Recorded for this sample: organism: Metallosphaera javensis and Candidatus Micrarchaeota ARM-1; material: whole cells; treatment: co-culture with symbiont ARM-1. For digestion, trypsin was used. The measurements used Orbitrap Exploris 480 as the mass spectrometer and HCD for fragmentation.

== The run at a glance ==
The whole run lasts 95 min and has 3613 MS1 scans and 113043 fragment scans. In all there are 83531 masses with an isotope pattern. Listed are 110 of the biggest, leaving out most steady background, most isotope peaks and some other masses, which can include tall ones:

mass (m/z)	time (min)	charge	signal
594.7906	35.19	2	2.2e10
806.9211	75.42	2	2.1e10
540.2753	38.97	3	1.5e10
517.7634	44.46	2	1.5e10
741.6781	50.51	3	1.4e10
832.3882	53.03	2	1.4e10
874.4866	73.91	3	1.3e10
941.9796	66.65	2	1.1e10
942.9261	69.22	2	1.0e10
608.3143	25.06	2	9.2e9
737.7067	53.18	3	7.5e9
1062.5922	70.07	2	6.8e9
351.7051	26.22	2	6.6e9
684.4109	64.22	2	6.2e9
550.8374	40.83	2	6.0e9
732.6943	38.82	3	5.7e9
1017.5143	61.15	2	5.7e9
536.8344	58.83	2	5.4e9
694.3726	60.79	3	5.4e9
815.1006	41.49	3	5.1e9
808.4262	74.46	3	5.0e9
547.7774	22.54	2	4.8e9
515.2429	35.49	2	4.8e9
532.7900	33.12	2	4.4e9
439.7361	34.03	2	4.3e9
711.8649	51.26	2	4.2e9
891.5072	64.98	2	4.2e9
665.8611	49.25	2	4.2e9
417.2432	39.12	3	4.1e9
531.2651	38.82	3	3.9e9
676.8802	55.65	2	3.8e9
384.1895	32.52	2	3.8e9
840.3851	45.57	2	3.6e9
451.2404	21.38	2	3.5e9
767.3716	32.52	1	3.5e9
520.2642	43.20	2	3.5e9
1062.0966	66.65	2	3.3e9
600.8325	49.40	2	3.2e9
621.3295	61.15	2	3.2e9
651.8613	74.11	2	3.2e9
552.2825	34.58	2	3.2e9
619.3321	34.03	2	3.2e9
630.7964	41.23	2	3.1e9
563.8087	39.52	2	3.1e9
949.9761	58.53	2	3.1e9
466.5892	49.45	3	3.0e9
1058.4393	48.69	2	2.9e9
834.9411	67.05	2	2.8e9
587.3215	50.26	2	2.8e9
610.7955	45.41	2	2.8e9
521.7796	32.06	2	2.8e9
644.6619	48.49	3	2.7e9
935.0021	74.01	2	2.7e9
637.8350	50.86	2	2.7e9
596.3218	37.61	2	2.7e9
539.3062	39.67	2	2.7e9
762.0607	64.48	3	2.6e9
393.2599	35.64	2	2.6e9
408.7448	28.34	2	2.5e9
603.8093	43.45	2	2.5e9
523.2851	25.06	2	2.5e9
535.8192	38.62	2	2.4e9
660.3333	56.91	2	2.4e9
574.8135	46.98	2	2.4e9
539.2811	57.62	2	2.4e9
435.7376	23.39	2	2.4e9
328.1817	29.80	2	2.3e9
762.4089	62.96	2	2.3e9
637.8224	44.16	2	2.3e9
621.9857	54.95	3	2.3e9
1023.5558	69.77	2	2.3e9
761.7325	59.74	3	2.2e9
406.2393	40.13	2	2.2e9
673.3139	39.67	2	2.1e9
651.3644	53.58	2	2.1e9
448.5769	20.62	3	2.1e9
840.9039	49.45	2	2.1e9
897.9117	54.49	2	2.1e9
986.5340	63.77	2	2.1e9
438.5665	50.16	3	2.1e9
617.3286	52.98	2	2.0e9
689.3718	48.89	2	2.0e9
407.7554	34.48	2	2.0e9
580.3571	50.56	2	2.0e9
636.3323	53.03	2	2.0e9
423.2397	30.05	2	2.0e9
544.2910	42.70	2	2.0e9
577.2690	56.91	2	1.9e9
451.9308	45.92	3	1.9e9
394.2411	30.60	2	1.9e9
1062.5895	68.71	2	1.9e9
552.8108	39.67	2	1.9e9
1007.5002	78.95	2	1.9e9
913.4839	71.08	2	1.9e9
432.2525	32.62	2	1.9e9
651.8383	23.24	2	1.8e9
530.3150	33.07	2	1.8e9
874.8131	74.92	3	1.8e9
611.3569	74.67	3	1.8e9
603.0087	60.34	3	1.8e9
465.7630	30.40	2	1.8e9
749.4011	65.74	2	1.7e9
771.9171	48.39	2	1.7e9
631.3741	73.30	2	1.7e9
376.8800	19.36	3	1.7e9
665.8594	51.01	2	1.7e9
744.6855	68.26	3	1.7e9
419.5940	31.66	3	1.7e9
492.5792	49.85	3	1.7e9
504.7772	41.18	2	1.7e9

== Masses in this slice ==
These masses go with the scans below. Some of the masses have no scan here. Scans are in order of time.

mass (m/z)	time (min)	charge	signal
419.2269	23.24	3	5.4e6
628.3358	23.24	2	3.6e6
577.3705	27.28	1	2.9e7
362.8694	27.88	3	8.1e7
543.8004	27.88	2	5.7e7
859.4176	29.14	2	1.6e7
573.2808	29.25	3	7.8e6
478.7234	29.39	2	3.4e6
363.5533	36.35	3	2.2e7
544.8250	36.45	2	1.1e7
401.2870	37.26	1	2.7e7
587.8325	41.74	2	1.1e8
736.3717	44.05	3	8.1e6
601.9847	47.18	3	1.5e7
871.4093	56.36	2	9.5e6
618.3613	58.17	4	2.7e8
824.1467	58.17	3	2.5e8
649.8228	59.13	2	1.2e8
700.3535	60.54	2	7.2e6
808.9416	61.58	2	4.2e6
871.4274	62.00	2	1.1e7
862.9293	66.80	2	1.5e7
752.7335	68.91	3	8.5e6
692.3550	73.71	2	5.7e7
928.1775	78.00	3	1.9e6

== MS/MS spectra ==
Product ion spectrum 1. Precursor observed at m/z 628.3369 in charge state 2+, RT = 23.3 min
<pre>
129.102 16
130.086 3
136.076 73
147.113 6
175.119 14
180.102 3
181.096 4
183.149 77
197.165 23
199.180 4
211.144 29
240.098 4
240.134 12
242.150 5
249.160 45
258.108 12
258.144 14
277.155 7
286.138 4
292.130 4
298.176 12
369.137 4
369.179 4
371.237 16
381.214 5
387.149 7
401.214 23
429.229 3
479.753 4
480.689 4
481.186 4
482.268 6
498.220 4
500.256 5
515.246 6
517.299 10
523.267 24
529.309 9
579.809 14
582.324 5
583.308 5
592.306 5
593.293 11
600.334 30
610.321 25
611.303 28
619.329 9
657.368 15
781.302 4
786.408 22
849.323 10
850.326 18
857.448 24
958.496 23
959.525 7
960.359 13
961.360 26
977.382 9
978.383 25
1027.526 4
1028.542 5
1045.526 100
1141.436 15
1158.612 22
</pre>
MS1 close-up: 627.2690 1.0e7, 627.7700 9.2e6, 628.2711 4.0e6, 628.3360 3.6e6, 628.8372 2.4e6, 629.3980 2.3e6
Proposed peptide: PLSTAEQKPER
Certainty: 0.99
Ions assigned: y9 = 1045.526, a2 = 183.149, b2 = 211.144, y7 = 857.448, y9^2 = 523.267, y8 = 958.496, y3 = 401.214, y10 = 1158.612, y6 = 786.408, y5 = 657.368, y1 = 175.119, y10^2 = 579.809, b3 = 298.176, int EQ = 258.108, y4 = 529.309, prec-18^2 = 619.329, b4-18 = 381.214, y8^2 = 479.753, y9-18 = 1027.526, int EQ-18 = 240.098, y7^2 = 429.229

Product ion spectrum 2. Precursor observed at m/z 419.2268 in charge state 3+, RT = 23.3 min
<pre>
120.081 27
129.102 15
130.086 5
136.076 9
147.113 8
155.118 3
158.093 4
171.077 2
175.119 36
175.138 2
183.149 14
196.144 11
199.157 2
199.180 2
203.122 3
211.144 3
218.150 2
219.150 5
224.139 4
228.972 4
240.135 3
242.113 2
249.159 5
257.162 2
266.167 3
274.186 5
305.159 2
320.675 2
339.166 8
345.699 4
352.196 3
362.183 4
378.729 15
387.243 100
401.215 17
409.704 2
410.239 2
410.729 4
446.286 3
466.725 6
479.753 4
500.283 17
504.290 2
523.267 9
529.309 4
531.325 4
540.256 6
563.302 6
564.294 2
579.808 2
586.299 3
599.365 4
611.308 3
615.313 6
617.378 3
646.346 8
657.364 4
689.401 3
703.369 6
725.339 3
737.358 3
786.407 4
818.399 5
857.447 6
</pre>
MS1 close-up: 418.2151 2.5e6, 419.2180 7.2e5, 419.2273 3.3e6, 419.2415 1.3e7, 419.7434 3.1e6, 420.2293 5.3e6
Same neutral mass as scan 1, in a different charge state and at about the same time. The peaks in common include scan 1's y3, y4, y5, y6, y7, y8^2, y9^2 and y10^2.
Proposed peptide: PLSTAEQKPER
Certainty: 0.99
Ions assigned: y1 = 175.119, y3 = 401.215, a2 = 183.149, y9^2 = 523.267, y7 = 857.447, y4 = 529.309, y8^2 = 479.753, y6 = 786.407, y1-17 = 158.093, y5 = 657.364, b2 = 211.144, y5-17^2 = 320.675, y10^2 = 579.808

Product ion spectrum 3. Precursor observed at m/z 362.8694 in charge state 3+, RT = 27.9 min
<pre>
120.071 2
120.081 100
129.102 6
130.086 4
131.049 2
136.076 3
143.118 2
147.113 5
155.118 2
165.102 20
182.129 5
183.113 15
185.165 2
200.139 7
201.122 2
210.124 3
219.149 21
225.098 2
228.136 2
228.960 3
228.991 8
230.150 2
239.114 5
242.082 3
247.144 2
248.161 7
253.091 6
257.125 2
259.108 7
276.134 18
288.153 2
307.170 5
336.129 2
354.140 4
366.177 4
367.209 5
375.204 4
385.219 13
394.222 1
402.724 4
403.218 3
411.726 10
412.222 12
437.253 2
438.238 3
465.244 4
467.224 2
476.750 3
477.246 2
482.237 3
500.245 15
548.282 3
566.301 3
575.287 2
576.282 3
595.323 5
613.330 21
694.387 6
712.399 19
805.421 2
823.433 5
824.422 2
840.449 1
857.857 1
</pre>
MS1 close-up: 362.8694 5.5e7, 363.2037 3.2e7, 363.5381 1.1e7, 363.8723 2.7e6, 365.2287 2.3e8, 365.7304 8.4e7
Proposed peptide: VFQVLDHTK
Certainty: 0.99
Ions assigned: F immonium = 120.081, a2 = 219.149, y5 = 613.330, y6 = 712.399, int FQ = 276.134, y4 = 500.245, y3 = 385.219, y7-17^2 = 412.222, y7-18^2 = 411.726, y2 = 248.161, int QV-28 = 200.139, y6-18 = 694.387, y1-18 = 129.102, int DH = 253.091, y3-18 = 367.209, y5-18 = 595.323, y1 = 147.113, y7-17 = 823.433, y5^2 = 307.170, int HT = 239.114, int VLDH = 465.244, y1-17 = 130.086, int LDH = 366.177, b3 = 375.204, int DHT = 354.140, y4-18 = 482.237, int LDHT = 467.224, b2 = 247.144, int DH-28 = 225.098, y2-18 = 230.150, int QV = 228.136, int DHT-18 = 336.129, y7 = 840.449

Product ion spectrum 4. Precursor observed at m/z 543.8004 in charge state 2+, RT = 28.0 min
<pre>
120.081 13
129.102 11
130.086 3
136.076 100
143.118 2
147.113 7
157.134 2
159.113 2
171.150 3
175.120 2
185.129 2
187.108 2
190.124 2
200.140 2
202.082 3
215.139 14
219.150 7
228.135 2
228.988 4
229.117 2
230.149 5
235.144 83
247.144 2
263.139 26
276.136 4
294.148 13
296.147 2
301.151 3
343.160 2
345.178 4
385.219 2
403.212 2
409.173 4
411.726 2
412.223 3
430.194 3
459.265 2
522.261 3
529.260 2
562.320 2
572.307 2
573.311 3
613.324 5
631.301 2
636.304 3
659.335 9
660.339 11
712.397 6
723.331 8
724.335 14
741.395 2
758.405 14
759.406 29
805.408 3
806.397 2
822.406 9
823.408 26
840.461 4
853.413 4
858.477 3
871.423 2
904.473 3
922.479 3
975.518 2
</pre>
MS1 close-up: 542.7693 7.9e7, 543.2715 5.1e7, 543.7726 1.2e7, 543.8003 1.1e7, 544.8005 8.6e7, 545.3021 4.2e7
The same neutral mass as scan 3, at another charge and at about the same time. The peaks in common include that scan's b2, y1, y3, y5, y6 and y7.
Proposed peptide: VFQVLDHTK
Certainty: 0.90
Ions assigned: F immonium = 120.081, y1-18 = 129.102, b7-17 = 822.406, a2 = 219.150, y1 = 147.113, y6 = 712.397, y2-18 = 230.149, y5 = 613.324, y7 = 840.461, y1-17 = 130.086, b8-18 = 922.479, y7-17^2 = 412.223, y3 = 385.219, y7-18^2 = 411.726, b2 = 247.144

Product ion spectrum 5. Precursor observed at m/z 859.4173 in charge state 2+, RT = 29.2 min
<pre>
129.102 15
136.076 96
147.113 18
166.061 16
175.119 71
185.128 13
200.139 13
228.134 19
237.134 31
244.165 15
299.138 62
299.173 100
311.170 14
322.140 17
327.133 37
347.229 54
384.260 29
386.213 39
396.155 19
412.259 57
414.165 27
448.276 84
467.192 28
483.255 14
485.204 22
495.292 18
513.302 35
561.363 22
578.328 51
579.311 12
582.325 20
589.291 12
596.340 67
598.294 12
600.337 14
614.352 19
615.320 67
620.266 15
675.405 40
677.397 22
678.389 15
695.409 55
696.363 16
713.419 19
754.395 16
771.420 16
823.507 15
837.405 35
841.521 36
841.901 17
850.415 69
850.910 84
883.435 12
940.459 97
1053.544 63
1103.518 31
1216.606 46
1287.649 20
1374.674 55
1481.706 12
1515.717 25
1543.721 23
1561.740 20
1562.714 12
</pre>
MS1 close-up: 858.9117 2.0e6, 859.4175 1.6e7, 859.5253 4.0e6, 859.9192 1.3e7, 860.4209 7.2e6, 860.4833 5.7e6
Proposed peptide: YYSAYLGERPTGNAR
Certainty: 0.90
Ions assigned: y9-17 = 940.459, Y immonium = 136.076, prec-17^2 = 850.910, y1 = 175.119, prec-18^2 = 850.415, y6 = 615.320, y10-17 = 1053.544, a2 = 299.138, y13-17 = 1374.674, y11-17 = 1216.606, y7^2 = 386.213, b2 = 327.133, b9 = 1103.518, b4-18 = 467.192, b3 = 414.165, a14 = 1515.717, b14 = 1543.721, b4 = 485.204, y12-17 = 1287.649, b3-18 = 396.155, int YSA = 322.140, y7-17 = 754.395, y7 = 771.420, y13^2 = 696.363, y6-17 = 598.294, y8-17 = 883.435

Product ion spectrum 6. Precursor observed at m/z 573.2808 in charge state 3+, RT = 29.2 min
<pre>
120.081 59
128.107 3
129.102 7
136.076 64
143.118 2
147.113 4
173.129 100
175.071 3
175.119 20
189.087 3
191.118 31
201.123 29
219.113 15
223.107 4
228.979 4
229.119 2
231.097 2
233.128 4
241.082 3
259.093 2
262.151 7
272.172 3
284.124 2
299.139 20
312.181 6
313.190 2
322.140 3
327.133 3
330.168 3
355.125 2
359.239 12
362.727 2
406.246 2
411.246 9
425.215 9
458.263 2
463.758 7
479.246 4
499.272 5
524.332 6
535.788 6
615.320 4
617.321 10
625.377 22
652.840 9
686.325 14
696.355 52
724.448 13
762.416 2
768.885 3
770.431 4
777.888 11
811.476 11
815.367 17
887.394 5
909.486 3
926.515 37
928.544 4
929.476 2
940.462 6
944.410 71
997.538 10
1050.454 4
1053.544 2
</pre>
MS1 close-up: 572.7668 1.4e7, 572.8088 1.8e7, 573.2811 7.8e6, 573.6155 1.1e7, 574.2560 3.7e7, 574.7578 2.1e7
Same neutral mass as scan 5, at another charge and at about the same time. Recurring here: scan 5's b2, y1, y6 and y13^2.
Proposed peptide: YYSAYLGERPTGNAR
Certainty: 0.99
Ions assigned: Y immonium = 136.076, y13^2 = 696.355, y1 = 175.119, a2 = 299.139, y14^2 = 777.888, y11^2 = 617.321, y12^2 = 652.840, y9-17 = 940.462, y10^2 = 535.788, y9^2 = 479.246, y6 = 615.320, int YSA = 322.140, y14-18^2 = 768.885, b2 = 327.133, y10-17 = 1053.544

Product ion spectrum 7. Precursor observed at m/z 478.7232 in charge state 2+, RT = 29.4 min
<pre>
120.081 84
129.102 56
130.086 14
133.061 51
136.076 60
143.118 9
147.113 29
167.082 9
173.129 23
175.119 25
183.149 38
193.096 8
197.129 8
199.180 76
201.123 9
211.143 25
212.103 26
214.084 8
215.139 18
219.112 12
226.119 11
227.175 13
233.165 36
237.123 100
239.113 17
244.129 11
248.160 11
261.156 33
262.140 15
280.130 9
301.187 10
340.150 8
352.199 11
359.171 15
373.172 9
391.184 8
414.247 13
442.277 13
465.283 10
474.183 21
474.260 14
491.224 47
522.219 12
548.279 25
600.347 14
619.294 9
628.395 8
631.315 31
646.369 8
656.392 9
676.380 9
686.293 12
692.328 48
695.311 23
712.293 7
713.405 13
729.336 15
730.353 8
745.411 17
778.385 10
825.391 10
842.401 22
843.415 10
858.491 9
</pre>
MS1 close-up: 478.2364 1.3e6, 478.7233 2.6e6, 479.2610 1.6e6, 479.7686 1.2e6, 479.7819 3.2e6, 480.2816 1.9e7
Proposed peptide: TYGLMEDK
Certainty: 0.99
Ions assigned: a2 = 237.123, Y immonium = 136.076, y1-18 = 129.102, y6 = 692.328, y1 = 147.113, b6 = 695.311, y2 = 262.140, y1-17 = 130.086, y4 = 522.219, y2-18 = 244.129, y3-18 = 373.172, y3 = 391.184

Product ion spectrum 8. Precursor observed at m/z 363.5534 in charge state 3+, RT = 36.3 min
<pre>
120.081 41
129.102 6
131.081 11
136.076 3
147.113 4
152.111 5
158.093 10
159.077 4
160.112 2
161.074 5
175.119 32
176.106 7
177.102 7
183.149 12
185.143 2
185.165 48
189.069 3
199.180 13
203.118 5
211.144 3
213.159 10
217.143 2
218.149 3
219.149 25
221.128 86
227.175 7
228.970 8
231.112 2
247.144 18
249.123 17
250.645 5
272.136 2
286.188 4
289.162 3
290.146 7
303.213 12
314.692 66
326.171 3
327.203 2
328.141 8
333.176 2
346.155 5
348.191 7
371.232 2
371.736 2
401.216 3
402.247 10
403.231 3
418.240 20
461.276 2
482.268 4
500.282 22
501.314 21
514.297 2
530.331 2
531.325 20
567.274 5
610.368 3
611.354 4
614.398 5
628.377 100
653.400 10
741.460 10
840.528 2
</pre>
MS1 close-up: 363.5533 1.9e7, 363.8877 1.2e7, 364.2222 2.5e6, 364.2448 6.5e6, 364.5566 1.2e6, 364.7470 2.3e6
Proposed peptide: TFVIPIDRK
Certainty: 0.99
Ions assigned: y5 = 628.377, a2 = 221.128, y5^2 = 314.692, int VI-28 = 185.165, F immonium = 120.081, int FV-28 = 219.149, y4 = 531.325, y3 = 418.240, int FV = 247.144, b2 = 249.123, y2 = 303.213, int IP-28 = 183.149, y6 = 741.460, b6-18 = 653.400, int VI = 213.159, b3 = 348.191, y1-18 = 129.102, y2^2 = 152.111, y1 = 147.113, int PIDR = 482.268, y5-17 = 611.354, y2-17 = 286.188, y5-18 = 610.368, int PID = 326.171, int IP = 211.144, y3-17 = 401.216, int DR = 272.136, y4-17 = 514.297, b4 = 461.276, y6^2 = 371.232, b2-18 = 231.112, y7 = 840.528

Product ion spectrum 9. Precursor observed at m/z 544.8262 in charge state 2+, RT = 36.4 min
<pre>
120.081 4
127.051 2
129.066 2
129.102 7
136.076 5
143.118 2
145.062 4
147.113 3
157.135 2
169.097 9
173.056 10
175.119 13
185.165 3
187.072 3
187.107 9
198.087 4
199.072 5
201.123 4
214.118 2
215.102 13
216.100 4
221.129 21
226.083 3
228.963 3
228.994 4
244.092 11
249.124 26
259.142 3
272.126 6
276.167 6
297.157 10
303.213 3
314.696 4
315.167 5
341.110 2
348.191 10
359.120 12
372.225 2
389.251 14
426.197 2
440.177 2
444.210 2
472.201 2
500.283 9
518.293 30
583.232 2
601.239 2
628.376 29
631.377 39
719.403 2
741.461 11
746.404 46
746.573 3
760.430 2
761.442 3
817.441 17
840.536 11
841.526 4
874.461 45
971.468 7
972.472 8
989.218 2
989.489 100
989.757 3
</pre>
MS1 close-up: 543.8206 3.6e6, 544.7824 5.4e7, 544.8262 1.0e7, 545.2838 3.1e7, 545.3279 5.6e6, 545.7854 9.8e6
The same neutral mass as scan 8, in a different charge state and at about the same time. Shared peaks include scan 8's b2, b3, y1, y2, y5, y5^2, y6 and y7.
Proposed peptide: TFVIPIDRK
Certainty: 0.95
Ions assigned: y5 = 628.376, b2 = 249.124, a2 = 221.129, y6 = 741.461, y7 = 840.536, b3 = 348.191, y1-18 = 129.102, F immonium = 120.081, y5^2 = 314.696, y2 = 303.213, y1 = 147.113

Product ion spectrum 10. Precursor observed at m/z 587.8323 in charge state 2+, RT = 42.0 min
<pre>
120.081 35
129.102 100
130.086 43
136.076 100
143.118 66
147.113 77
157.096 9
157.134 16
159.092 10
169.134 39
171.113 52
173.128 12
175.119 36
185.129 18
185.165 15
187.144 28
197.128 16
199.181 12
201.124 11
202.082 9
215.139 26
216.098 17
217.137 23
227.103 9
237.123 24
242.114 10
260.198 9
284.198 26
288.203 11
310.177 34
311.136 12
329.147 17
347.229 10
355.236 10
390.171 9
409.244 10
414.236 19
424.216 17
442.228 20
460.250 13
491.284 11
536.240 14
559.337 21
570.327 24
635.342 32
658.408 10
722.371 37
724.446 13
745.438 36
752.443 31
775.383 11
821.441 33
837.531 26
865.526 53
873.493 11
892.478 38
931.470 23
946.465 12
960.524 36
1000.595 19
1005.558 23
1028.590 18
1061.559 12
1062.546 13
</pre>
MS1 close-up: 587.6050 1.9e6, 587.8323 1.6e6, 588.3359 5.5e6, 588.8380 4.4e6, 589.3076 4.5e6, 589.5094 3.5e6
Proposed peptide: LTSQSVVVWR
Certainty: 0.99
Ions assigned: y1 = 175.119, y6 = 745.438, y8 = 960.524, a2 = 187.144, b2 = 215.139, y4 = 559.337, b2-18 = 197.128, y9 = 1061.559, y7 = 873.493, W immonium = 159.092, y5 = 658.408

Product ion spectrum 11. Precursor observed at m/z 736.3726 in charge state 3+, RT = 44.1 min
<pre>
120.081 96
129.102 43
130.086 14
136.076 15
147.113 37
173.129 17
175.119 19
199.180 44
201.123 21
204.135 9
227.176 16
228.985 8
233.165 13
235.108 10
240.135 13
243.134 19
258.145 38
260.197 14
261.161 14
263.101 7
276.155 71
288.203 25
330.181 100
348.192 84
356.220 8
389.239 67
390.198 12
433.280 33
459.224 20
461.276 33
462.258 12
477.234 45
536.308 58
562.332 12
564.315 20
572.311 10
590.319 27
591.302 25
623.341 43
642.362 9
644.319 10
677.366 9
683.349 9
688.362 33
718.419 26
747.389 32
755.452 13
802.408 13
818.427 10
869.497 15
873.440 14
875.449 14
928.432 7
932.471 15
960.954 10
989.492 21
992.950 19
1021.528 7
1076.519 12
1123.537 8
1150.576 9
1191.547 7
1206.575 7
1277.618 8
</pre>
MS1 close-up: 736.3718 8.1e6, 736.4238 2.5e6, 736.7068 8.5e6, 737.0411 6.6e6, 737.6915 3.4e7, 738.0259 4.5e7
Proposed peptide: KPVVM[+15.9949]AIGGFDSGGGAGVESDIK
Certainty: 0.99
Ions assigned: F immonium = 120.081, y1-18 = 129.102, y1 = 147.113, y7 = 747.389, y5 = 591.302, y11 = 989.492, b9 = 869.497, y10 = 932.471, b19^2 = 873.440, y9 = 875.449, y1-17 = 130.086, y2 = 260.197, b7 = 755.452, y12 = 1076.519, y4 = 462.258, y8 = 818.427, b6 = 642.362, b4-17^2 = 204.135, y13 = 1191.547

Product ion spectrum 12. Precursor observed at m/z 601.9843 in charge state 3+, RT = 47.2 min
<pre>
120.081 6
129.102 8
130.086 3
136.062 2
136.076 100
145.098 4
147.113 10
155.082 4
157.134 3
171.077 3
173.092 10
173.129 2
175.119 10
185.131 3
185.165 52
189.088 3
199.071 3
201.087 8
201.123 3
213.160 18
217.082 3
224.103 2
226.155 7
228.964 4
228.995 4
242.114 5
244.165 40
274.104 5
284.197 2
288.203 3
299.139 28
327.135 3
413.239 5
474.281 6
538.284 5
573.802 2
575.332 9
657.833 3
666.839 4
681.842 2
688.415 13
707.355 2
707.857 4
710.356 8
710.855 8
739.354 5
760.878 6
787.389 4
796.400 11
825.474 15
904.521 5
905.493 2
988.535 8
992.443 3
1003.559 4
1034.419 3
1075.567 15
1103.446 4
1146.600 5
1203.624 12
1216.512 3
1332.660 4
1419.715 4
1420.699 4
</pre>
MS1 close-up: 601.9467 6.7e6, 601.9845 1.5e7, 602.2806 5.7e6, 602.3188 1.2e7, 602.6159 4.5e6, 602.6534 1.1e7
Proposed peptide: VIATSEGASYHLTWLR
Certainty: 0.99
Ions assigned: Y immonium = 136.076, a2 = 185.165, b2 = 213.160, y6 = 825.474, y8 = 1075.567, y5 = 688.415, y10 = 1203.624, y14^2 = 796.400, int AT = 173.092, y1 = 175.119, y4 = 575.332, y7 = 988.535, y12^2 13C = 710.855, y12^2 = 710.356, y3 = 474.281, y13^2 = 760.878, y6^2 = 413.239, y9 = 1146.600, y8^2 = 538.284, int SEG = 274.104, y11^2 = 666.839, int AT-28 = 145.098, y14-18^2 = 787.389, y12 = 1419.715, int AT-18 = 155.082, y11 = 1332.660, int SE = 217.082, int TS-18 = 171.077, y11-18^2 = 657.833, int TS = 189.088, int SE-18 = 199.071, y2 = 288.203, y9^2 = 573.802, b3 = 284.197

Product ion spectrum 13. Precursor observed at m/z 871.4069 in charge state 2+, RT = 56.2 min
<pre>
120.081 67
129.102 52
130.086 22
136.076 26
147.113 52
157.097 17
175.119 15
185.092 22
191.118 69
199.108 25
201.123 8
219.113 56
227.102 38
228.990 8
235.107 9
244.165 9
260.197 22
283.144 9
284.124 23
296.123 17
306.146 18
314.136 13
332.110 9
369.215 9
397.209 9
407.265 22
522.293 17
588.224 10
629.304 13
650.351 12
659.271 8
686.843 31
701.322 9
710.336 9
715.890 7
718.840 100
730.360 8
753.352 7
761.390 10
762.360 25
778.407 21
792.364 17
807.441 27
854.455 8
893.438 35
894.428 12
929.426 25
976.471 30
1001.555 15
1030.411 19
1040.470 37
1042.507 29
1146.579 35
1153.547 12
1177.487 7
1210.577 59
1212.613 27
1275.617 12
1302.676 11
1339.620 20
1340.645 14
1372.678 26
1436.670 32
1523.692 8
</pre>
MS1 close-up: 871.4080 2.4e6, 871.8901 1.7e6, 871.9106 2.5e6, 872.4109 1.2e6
Proposed peptide: AFSPEGLM[+15.9949]DQQDFLK
Certainty: 0.99
Ions assigned: y12^2 = 718.840, a2 = 191.118, F immonium = 120.081, y10 = 1210.577, b2 = 219.113, y1-18 = 129.102, y1 = 147.113, int PE = 227.102, y8 = 1040.470, y7 = 893.438, y10-64 = 1146.579, y12 = 1436.670, y12-64^2 = 686.843, y8-64 = 976.471, y12-64 = 1372.678, y13^2 = 762.360, int PE-28 = 199.108, int PEG = 284.124, y1-17 = 130.086, int SP = 185.092, y3 = 407.265, y2 = 260.197, y6 = 778.407, y11 = 1339.620, b3 = 306.146, int SPE-18 = 296.123, y4 = 522.293, int SP-28 = 157.097, int SPE = 314.136, y9 = 1153.547, y5 = 650.351, y11-64 = 1275.617, y6-17 = 761.390, int PEGL = 397.209, int FS = 235.107, int PEGLM[+15.9949]D = 659.271, y13 = 1523.692, y13-64^2 = 730.360, y13-18^2 = 753.352

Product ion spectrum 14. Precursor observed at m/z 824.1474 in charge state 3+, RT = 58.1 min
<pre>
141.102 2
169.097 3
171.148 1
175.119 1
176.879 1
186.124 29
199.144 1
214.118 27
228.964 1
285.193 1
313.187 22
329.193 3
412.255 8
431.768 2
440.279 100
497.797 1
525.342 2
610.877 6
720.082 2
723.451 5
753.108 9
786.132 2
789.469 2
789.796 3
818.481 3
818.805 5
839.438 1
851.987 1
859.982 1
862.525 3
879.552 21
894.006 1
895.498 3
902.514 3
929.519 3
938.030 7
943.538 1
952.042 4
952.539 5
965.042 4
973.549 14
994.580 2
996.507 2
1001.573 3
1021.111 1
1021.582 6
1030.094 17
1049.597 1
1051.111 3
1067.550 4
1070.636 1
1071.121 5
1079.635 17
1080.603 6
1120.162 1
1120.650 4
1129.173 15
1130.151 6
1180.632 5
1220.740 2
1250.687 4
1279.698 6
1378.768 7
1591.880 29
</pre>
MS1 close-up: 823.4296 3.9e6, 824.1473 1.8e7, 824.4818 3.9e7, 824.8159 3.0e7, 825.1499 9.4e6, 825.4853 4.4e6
Proposed peptide: NVVIVAATNRPDILDPALLRPGR
Certainty: 0.85
Close rivals: NVVVIAATNRPDILDPALLRPGR, probability 0.15
These differ by one swap of neighbours.
Ions assigned (first sequence): y8^2 = 440.279, b15 = 1591.880, a2 = 186.124, b2 = 214.118, b3 = 313.187, y8 = 879.552, y20^2 = 1079.635, y18^2 = 973.549, y21^3 = 753.108, y17^2 = 938.030, b10-17 = 1021.582, y11^2 = 610.877, y20-17^2 = 1071.121, y21-17^2 = 1120.650, y18-17^2 = 965.042, b12 = 1250.687, y16^2 = 902.514, y8-17 = 862.525, int PA = 169.097, y3 = 329.193, y17-17^2 = 929.519, y20^3 = 720.082, y22^3 = 786.132, y8-17^2 = 431.768, y11 = 1220.740, int PA-28 = 141.102, y9 = 994.580, b5 = 525.342, a3 = 285.193, int VV = 199.144, y1 = 175.119, y15^2 = 851.987, y16-17^2 = 894.006, int VV-28 = 171.148, y9^2 = 497.797

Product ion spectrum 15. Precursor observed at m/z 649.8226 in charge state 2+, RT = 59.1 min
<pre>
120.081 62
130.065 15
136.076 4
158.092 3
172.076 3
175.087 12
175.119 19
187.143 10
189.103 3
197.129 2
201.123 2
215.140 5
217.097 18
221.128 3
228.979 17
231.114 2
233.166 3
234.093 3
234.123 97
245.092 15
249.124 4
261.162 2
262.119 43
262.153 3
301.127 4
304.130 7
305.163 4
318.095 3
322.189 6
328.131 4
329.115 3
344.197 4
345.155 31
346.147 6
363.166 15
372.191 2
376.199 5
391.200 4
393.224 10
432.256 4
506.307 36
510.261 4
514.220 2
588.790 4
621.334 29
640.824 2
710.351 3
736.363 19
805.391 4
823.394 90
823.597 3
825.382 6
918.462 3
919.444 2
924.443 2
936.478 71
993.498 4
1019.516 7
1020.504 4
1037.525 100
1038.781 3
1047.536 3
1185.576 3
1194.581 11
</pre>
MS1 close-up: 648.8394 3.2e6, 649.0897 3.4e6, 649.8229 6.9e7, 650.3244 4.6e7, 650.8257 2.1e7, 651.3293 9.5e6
Proposed peptide: no peptide assigned

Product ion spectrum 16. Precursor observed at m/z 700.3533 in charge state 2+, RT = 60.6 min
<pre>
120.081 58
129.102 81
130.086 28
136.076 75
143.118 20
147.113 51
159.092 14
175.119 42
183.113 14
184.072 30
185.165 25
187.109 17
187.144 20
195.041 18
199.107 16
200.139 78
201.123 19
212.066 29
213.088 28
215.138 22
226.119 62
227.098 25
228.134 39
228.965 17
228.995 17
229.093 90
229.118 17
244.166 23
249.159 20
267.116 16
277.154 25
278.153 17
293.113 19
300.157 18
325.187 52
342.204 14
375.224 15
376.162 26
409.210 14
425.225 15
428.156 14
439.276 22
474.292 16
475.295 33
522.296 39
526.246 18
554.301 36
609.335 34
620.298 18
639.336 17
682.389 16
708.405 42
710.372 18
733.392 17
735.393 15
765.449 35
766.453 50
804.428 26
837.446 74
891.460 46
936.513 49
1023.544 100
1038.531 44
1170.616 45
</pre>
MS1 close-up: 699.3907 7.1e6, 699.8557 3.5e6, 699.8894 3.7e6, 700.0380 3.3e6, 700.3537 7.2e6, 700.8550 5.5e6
Proposed peptide: LTM[+15.9949]FSAIDNLMK
Certainty: 0.99
Ions assigned: y1-18 = 129.102, F immonium = 120.081, y1 = 147.113, y8 = 891.460, y9 = 1038.531, y1-17 = 130.086, y7 = 804.428, b2 = 215.138, a2 = 187.144, y2 = 278.153, y6 = 733.392

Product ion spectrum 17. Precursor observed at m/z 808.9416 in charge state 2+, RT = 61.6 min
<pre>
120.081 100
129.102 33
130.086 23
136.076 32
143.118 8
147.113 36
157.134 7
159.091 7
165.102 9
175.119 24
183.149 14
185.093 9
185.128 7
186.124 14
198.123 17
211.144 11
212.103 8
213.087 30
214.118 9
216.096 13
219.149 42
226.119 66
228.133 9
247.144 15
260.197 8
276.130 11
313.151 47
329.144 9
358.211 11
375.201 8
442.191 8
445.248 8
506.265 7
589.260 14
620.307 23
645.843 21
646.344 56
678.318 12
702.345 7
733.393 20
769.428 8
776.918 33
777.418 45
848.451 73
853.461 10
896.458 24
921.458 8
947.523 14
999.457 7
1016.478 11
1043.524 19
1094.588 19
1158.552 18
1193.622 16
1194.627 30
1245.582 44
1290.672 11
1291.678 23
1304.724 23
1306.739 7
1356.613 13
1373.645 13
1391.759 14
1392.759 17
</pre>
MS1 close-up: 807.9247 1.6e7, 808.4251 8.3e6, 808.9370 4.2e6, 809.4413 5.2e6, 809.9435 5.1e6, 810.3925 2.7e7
Proposed peptide: PQSPIFVPSQEFIK
Certainty: 0.99
Ions assigned: F immonium = 120.081, y7 = 848.451, b2 = 226.119, b3 = 313.151, int FV-28 = 219.149, y1 = 147.113, y1-18 = 129.102, y11 = 1304.724, y1-17 = 130.086, y6-18 = 733.393, y9 = 1094.588, a2 = 198.123, y12 13C = 1392.759, int FV = 247.144, y8 = 947.523, y12 = 1391.759, int PI-28 = 183.149, int PSQEF = 589.260, int PI = 211.144, int PIF = 358.211, int SP = 185.093, int PSQE = 442.191, y2 = 260.197, int SPIF = 445.248, b7 = 769.428, int PSQEFI = 702.345, b5-17 = 506.265

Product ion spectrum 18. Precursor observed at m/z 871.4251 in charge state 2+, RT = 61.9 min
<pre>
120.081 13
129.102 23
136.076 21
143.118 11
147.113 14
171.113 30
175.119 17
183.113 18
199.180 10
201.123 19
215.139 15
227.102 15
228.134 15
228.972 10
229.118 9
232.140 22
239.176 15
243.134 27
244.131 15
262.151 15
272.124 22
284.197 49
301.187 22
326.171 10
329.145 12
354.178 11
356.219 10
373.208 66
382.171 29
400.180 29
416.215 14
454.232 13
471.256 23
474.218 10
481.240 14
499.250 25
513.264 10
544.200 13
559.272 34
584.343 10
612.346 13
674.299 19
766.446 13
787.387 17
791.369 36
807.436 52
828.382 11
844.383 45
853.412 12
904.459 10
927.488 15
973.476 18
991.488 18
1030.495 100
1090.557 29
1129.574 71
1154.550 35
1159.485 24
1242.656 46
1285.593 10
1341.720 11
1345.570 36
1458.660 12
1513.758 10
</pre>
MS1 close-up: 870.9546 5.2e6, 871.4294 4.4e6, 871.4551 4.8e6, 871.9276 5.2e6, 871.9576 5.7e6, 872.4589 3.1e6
Proposed peptide: ISESGIYGDLVM[+15.9949]IDGR via the M+1 peak
Certainty: 0.65
Close rivals: anything else, probability 0.35
Ions assigned: y10 = 1154.550, y10-64 = 1090.557, y2 = 232.140, Y immonium = 136.076, b2 = 201.123, y9 = 991.488, b2-18 = 183.113, y9-18 = 973.476, y1 = 175.119, y9-64 = 927.488, b5 = 474.218

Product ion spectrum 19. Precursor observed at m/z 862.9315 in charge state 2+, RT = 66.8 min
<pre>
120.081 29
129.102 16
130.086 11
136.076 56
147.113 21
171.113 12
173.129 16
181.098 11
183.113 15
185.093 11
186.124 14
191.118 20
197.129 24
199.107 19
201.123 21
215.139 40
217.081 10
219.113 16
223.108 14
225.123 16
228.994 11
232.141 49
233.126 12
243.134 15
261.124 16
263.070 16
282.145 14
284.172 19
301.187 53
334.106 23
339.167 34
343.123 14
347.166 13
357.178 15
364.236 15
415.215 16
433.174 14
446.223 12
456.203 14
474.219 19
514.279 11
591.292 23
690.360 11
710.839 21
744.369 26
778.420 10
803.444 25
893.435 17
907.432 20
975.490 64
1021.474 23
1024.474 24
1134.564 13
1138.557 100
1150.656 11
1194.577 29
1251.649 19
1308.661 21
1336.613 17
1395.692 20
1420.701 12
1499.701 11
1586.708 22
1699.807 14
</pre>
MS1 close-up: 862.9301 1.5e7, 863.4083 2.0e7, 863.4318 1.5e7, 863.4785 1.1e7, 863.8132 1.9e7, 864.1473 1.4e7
Proposed peptide: ISESGIYGDLVMIDGR
Certainty: 0.99
Ions assigned: y10 = 1138.557, y9 = 975.490, Y immonium = 136.076, y2 = 232.141, y7 = 803.444, y5 = 591.292, y12 = 1308.661, b2 = 201.123, y13 = 1395.692, b5 = 474.219, y11 = 1251.649, a2 = 173.129, b2-18 = 183.113, y3 = 347.166, b11 = 1134.564, a5 = 446.223, y6 = 690.360

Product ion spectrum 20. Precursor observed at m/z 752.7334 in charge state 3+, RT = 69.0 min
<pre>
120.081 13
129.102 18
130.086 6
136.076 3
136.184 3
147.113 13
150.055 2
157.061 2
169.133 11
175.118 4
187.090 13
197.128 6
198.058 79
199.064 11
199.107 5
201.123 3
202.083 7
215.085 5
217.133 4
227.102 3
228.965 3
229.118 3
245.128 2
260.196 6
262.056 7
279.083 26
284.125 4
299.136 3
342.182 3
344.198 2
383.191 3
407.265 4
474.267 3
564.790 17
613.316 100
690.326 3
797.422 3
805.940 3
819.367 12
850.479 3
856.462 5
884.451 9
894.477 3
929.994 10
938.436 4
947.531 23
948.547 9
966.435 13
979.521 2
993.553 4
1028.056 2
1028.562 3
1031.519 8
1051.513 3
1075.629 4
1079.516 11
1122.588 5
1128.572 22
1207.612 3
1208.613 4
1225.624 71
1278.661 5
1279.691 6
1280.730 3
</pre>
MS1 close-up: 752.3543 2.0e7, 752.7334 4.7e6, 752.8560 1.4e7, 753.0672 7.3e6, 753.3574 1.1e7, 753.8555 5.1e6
Proposed peptide: SNPVFTSLMGFKPGGATIYLR
Certainty: 0.90
Ions assigned: y9 = 947.531, F immonium = 120.081, y17^2 = 929.994, b2 = 202.083, y16^2 = 856.462, y10 = 1075.629, y1 = 175.118, y19^2 13C = 1028.562, y15^2 = 805.940, Y immonium = 136.076, y15-17^2 = 797.422, b3 = 299.136, y9^2 = 474.267, y8 = 850.479, y18^2 = 979.521, y19^2 = 1028.056

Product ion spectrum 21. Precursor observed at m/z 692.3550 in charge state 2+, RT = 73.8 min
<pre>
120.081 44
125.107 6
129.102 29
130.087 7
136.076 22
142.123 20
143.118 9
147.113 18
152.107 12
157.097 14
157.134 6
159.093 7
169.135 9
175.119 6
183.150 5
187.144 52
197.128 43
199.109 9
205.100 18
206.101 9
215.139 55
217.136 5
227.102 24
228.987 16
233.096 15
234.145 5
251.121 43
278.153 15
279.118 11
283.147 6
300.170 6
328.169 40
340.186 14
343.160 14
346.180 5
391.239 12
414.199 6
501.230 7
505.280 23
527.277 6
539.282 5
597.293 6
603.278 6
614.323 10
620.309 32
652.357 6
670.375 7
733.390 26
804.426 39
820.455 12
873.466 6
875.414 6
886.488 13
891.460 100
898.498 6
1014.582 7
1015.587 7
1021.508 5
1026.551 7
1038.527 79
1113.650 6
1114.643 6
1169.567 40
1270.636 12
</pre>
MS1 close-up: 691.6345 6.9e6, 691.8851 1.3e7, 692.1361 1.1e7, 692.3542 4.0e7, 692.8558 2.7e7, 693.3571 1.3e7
Relative to scan 16, the neutral mass is about 16.00 Da lighter. Shared peaks include scan 16's b2, y1, y2, y6, y7, y8 and y9.
Proposed peptide: LTMFSAIDNLMK
Certainty: 0.99
Ions assigned: y8 = 891.460, y9 = 1038.527, b2 = 215.139, a2 = 187.144, F immonium = 120.081, b2-18 = 197.128, int MF-28 = 251.121, y10 = 1169.567, b3-18 = 328.169, y7 = 804.426, y5 = 620.309, y1-18 = 129.102, y6 = 733.390, y4 = 505.280, int TM-28 = 205.100, y1 = 147.113, y2 = 278.153, int TM = 233.096, int IDN = 343.160, y3 = 391.239, int MF = 279.118, y1-17 = 130.087, y5-17 = 603.278, int AIDN = 414.199, b3 = 346.180, y9-17 = 1021.508
Another precursor seems to contribute: EGEKILIDAGVPEIWVKPLLEEASK, 4+, precursor 691.64. Ions: y2 = 234.145, b6 = 670.375, y8 = 886.488, y9 = 1014.582, b10 = 1026.551, y10 = 1113.650

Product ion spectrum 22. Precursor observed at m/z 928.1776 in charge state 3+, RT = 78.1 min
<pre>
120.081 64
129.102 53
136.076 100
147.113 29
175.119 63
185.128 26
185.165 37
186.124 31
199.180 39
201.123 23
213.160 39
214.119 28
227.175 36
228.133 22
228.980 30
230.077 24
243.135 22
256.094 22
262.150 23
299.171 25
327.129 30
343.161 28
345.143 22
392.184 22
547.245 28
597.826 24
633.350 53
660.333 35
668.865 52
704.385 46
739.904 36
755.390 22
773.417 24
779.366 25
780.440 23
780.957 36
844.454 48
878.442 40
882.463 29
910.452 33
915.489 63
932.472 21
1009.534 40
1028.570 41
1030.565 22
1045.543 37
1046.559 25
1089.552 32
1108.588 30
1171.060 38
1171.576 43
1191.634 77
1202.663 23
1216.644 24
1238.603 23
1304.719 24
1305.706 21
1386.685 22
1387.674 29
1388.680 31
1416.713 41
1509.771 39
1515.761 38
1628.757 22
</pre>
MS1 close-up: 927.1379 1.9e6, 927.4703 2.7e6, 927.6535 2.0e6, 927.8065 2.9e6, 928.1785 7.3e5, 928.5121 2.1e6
Proposed peptide: NVGLTAGKDPAGLAAAAIYIAALLNEER
Certainty: 0.99
Ions assigned: Y immonium = 136.076, y10 = 1191.634, y1 = 175.119, y8 = 915.489, b14^2 = 633.350, b15^2 = 668.865, y7 = 844.454, b16^2 = 704.385, y9 = 1028.570, b17^2 = 739.904, y5 = 660.333, a2 = 186.124, b2 = 214.119, y4 = 547.245, b13^2 = 597.826, y6 = 773.417, y11 = 1304.719

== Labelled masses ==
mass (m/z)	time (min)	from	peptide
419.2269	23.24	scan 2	PLSTAEQKPER
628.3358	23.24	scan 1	PLSTAEQKPER
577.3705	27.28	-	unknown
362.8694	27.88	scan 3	VFQVLDHTK
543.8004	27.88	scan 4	VFQVLDHTK
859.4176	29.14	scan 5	YYSAYLGERPTGNAR
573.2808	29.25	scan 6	YYSAYLGERPTGNAR
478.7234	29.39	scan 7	TYGLMEDK
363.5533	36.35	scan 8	TFVIPIDRK
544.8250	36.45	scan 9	TFVIPIDRK
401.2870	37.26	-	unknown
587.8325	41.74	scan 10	LTSQSVVVWR
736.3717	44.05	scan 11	KPVVM[+15.9949]AIGGFDSGGGAGVESDIK
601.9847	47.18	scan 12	VIATSEGASYHLTWLR
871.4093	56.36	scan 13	AFSPEGLM[+15.9949]DQQDFLK
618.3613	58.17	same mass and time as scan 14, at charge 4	NVVIVAATNRPDILDPALLRPGR
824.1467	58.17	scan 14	NVVIVAATNRPDILDPALLRPGR
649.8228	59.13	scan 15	unknown
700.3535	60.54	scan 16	LTM[+15.9949]FSAIDNLMK
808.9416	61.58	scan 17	PQSPIFVPSQEFIK
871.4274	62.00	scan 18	ISESGIYGDLVM[+15.9949]IDGR via the M+1 peak (uncertain)
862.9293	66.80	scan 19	ISESGIYGDLVMIDGR
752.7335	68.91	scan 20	SNPVFTSLMGFKPGGATIYLR
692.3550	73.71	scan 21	LTMFSAIDNLMK
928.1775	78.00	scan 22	NVGLTAGKDPAGLAAAAIYIAALLNEER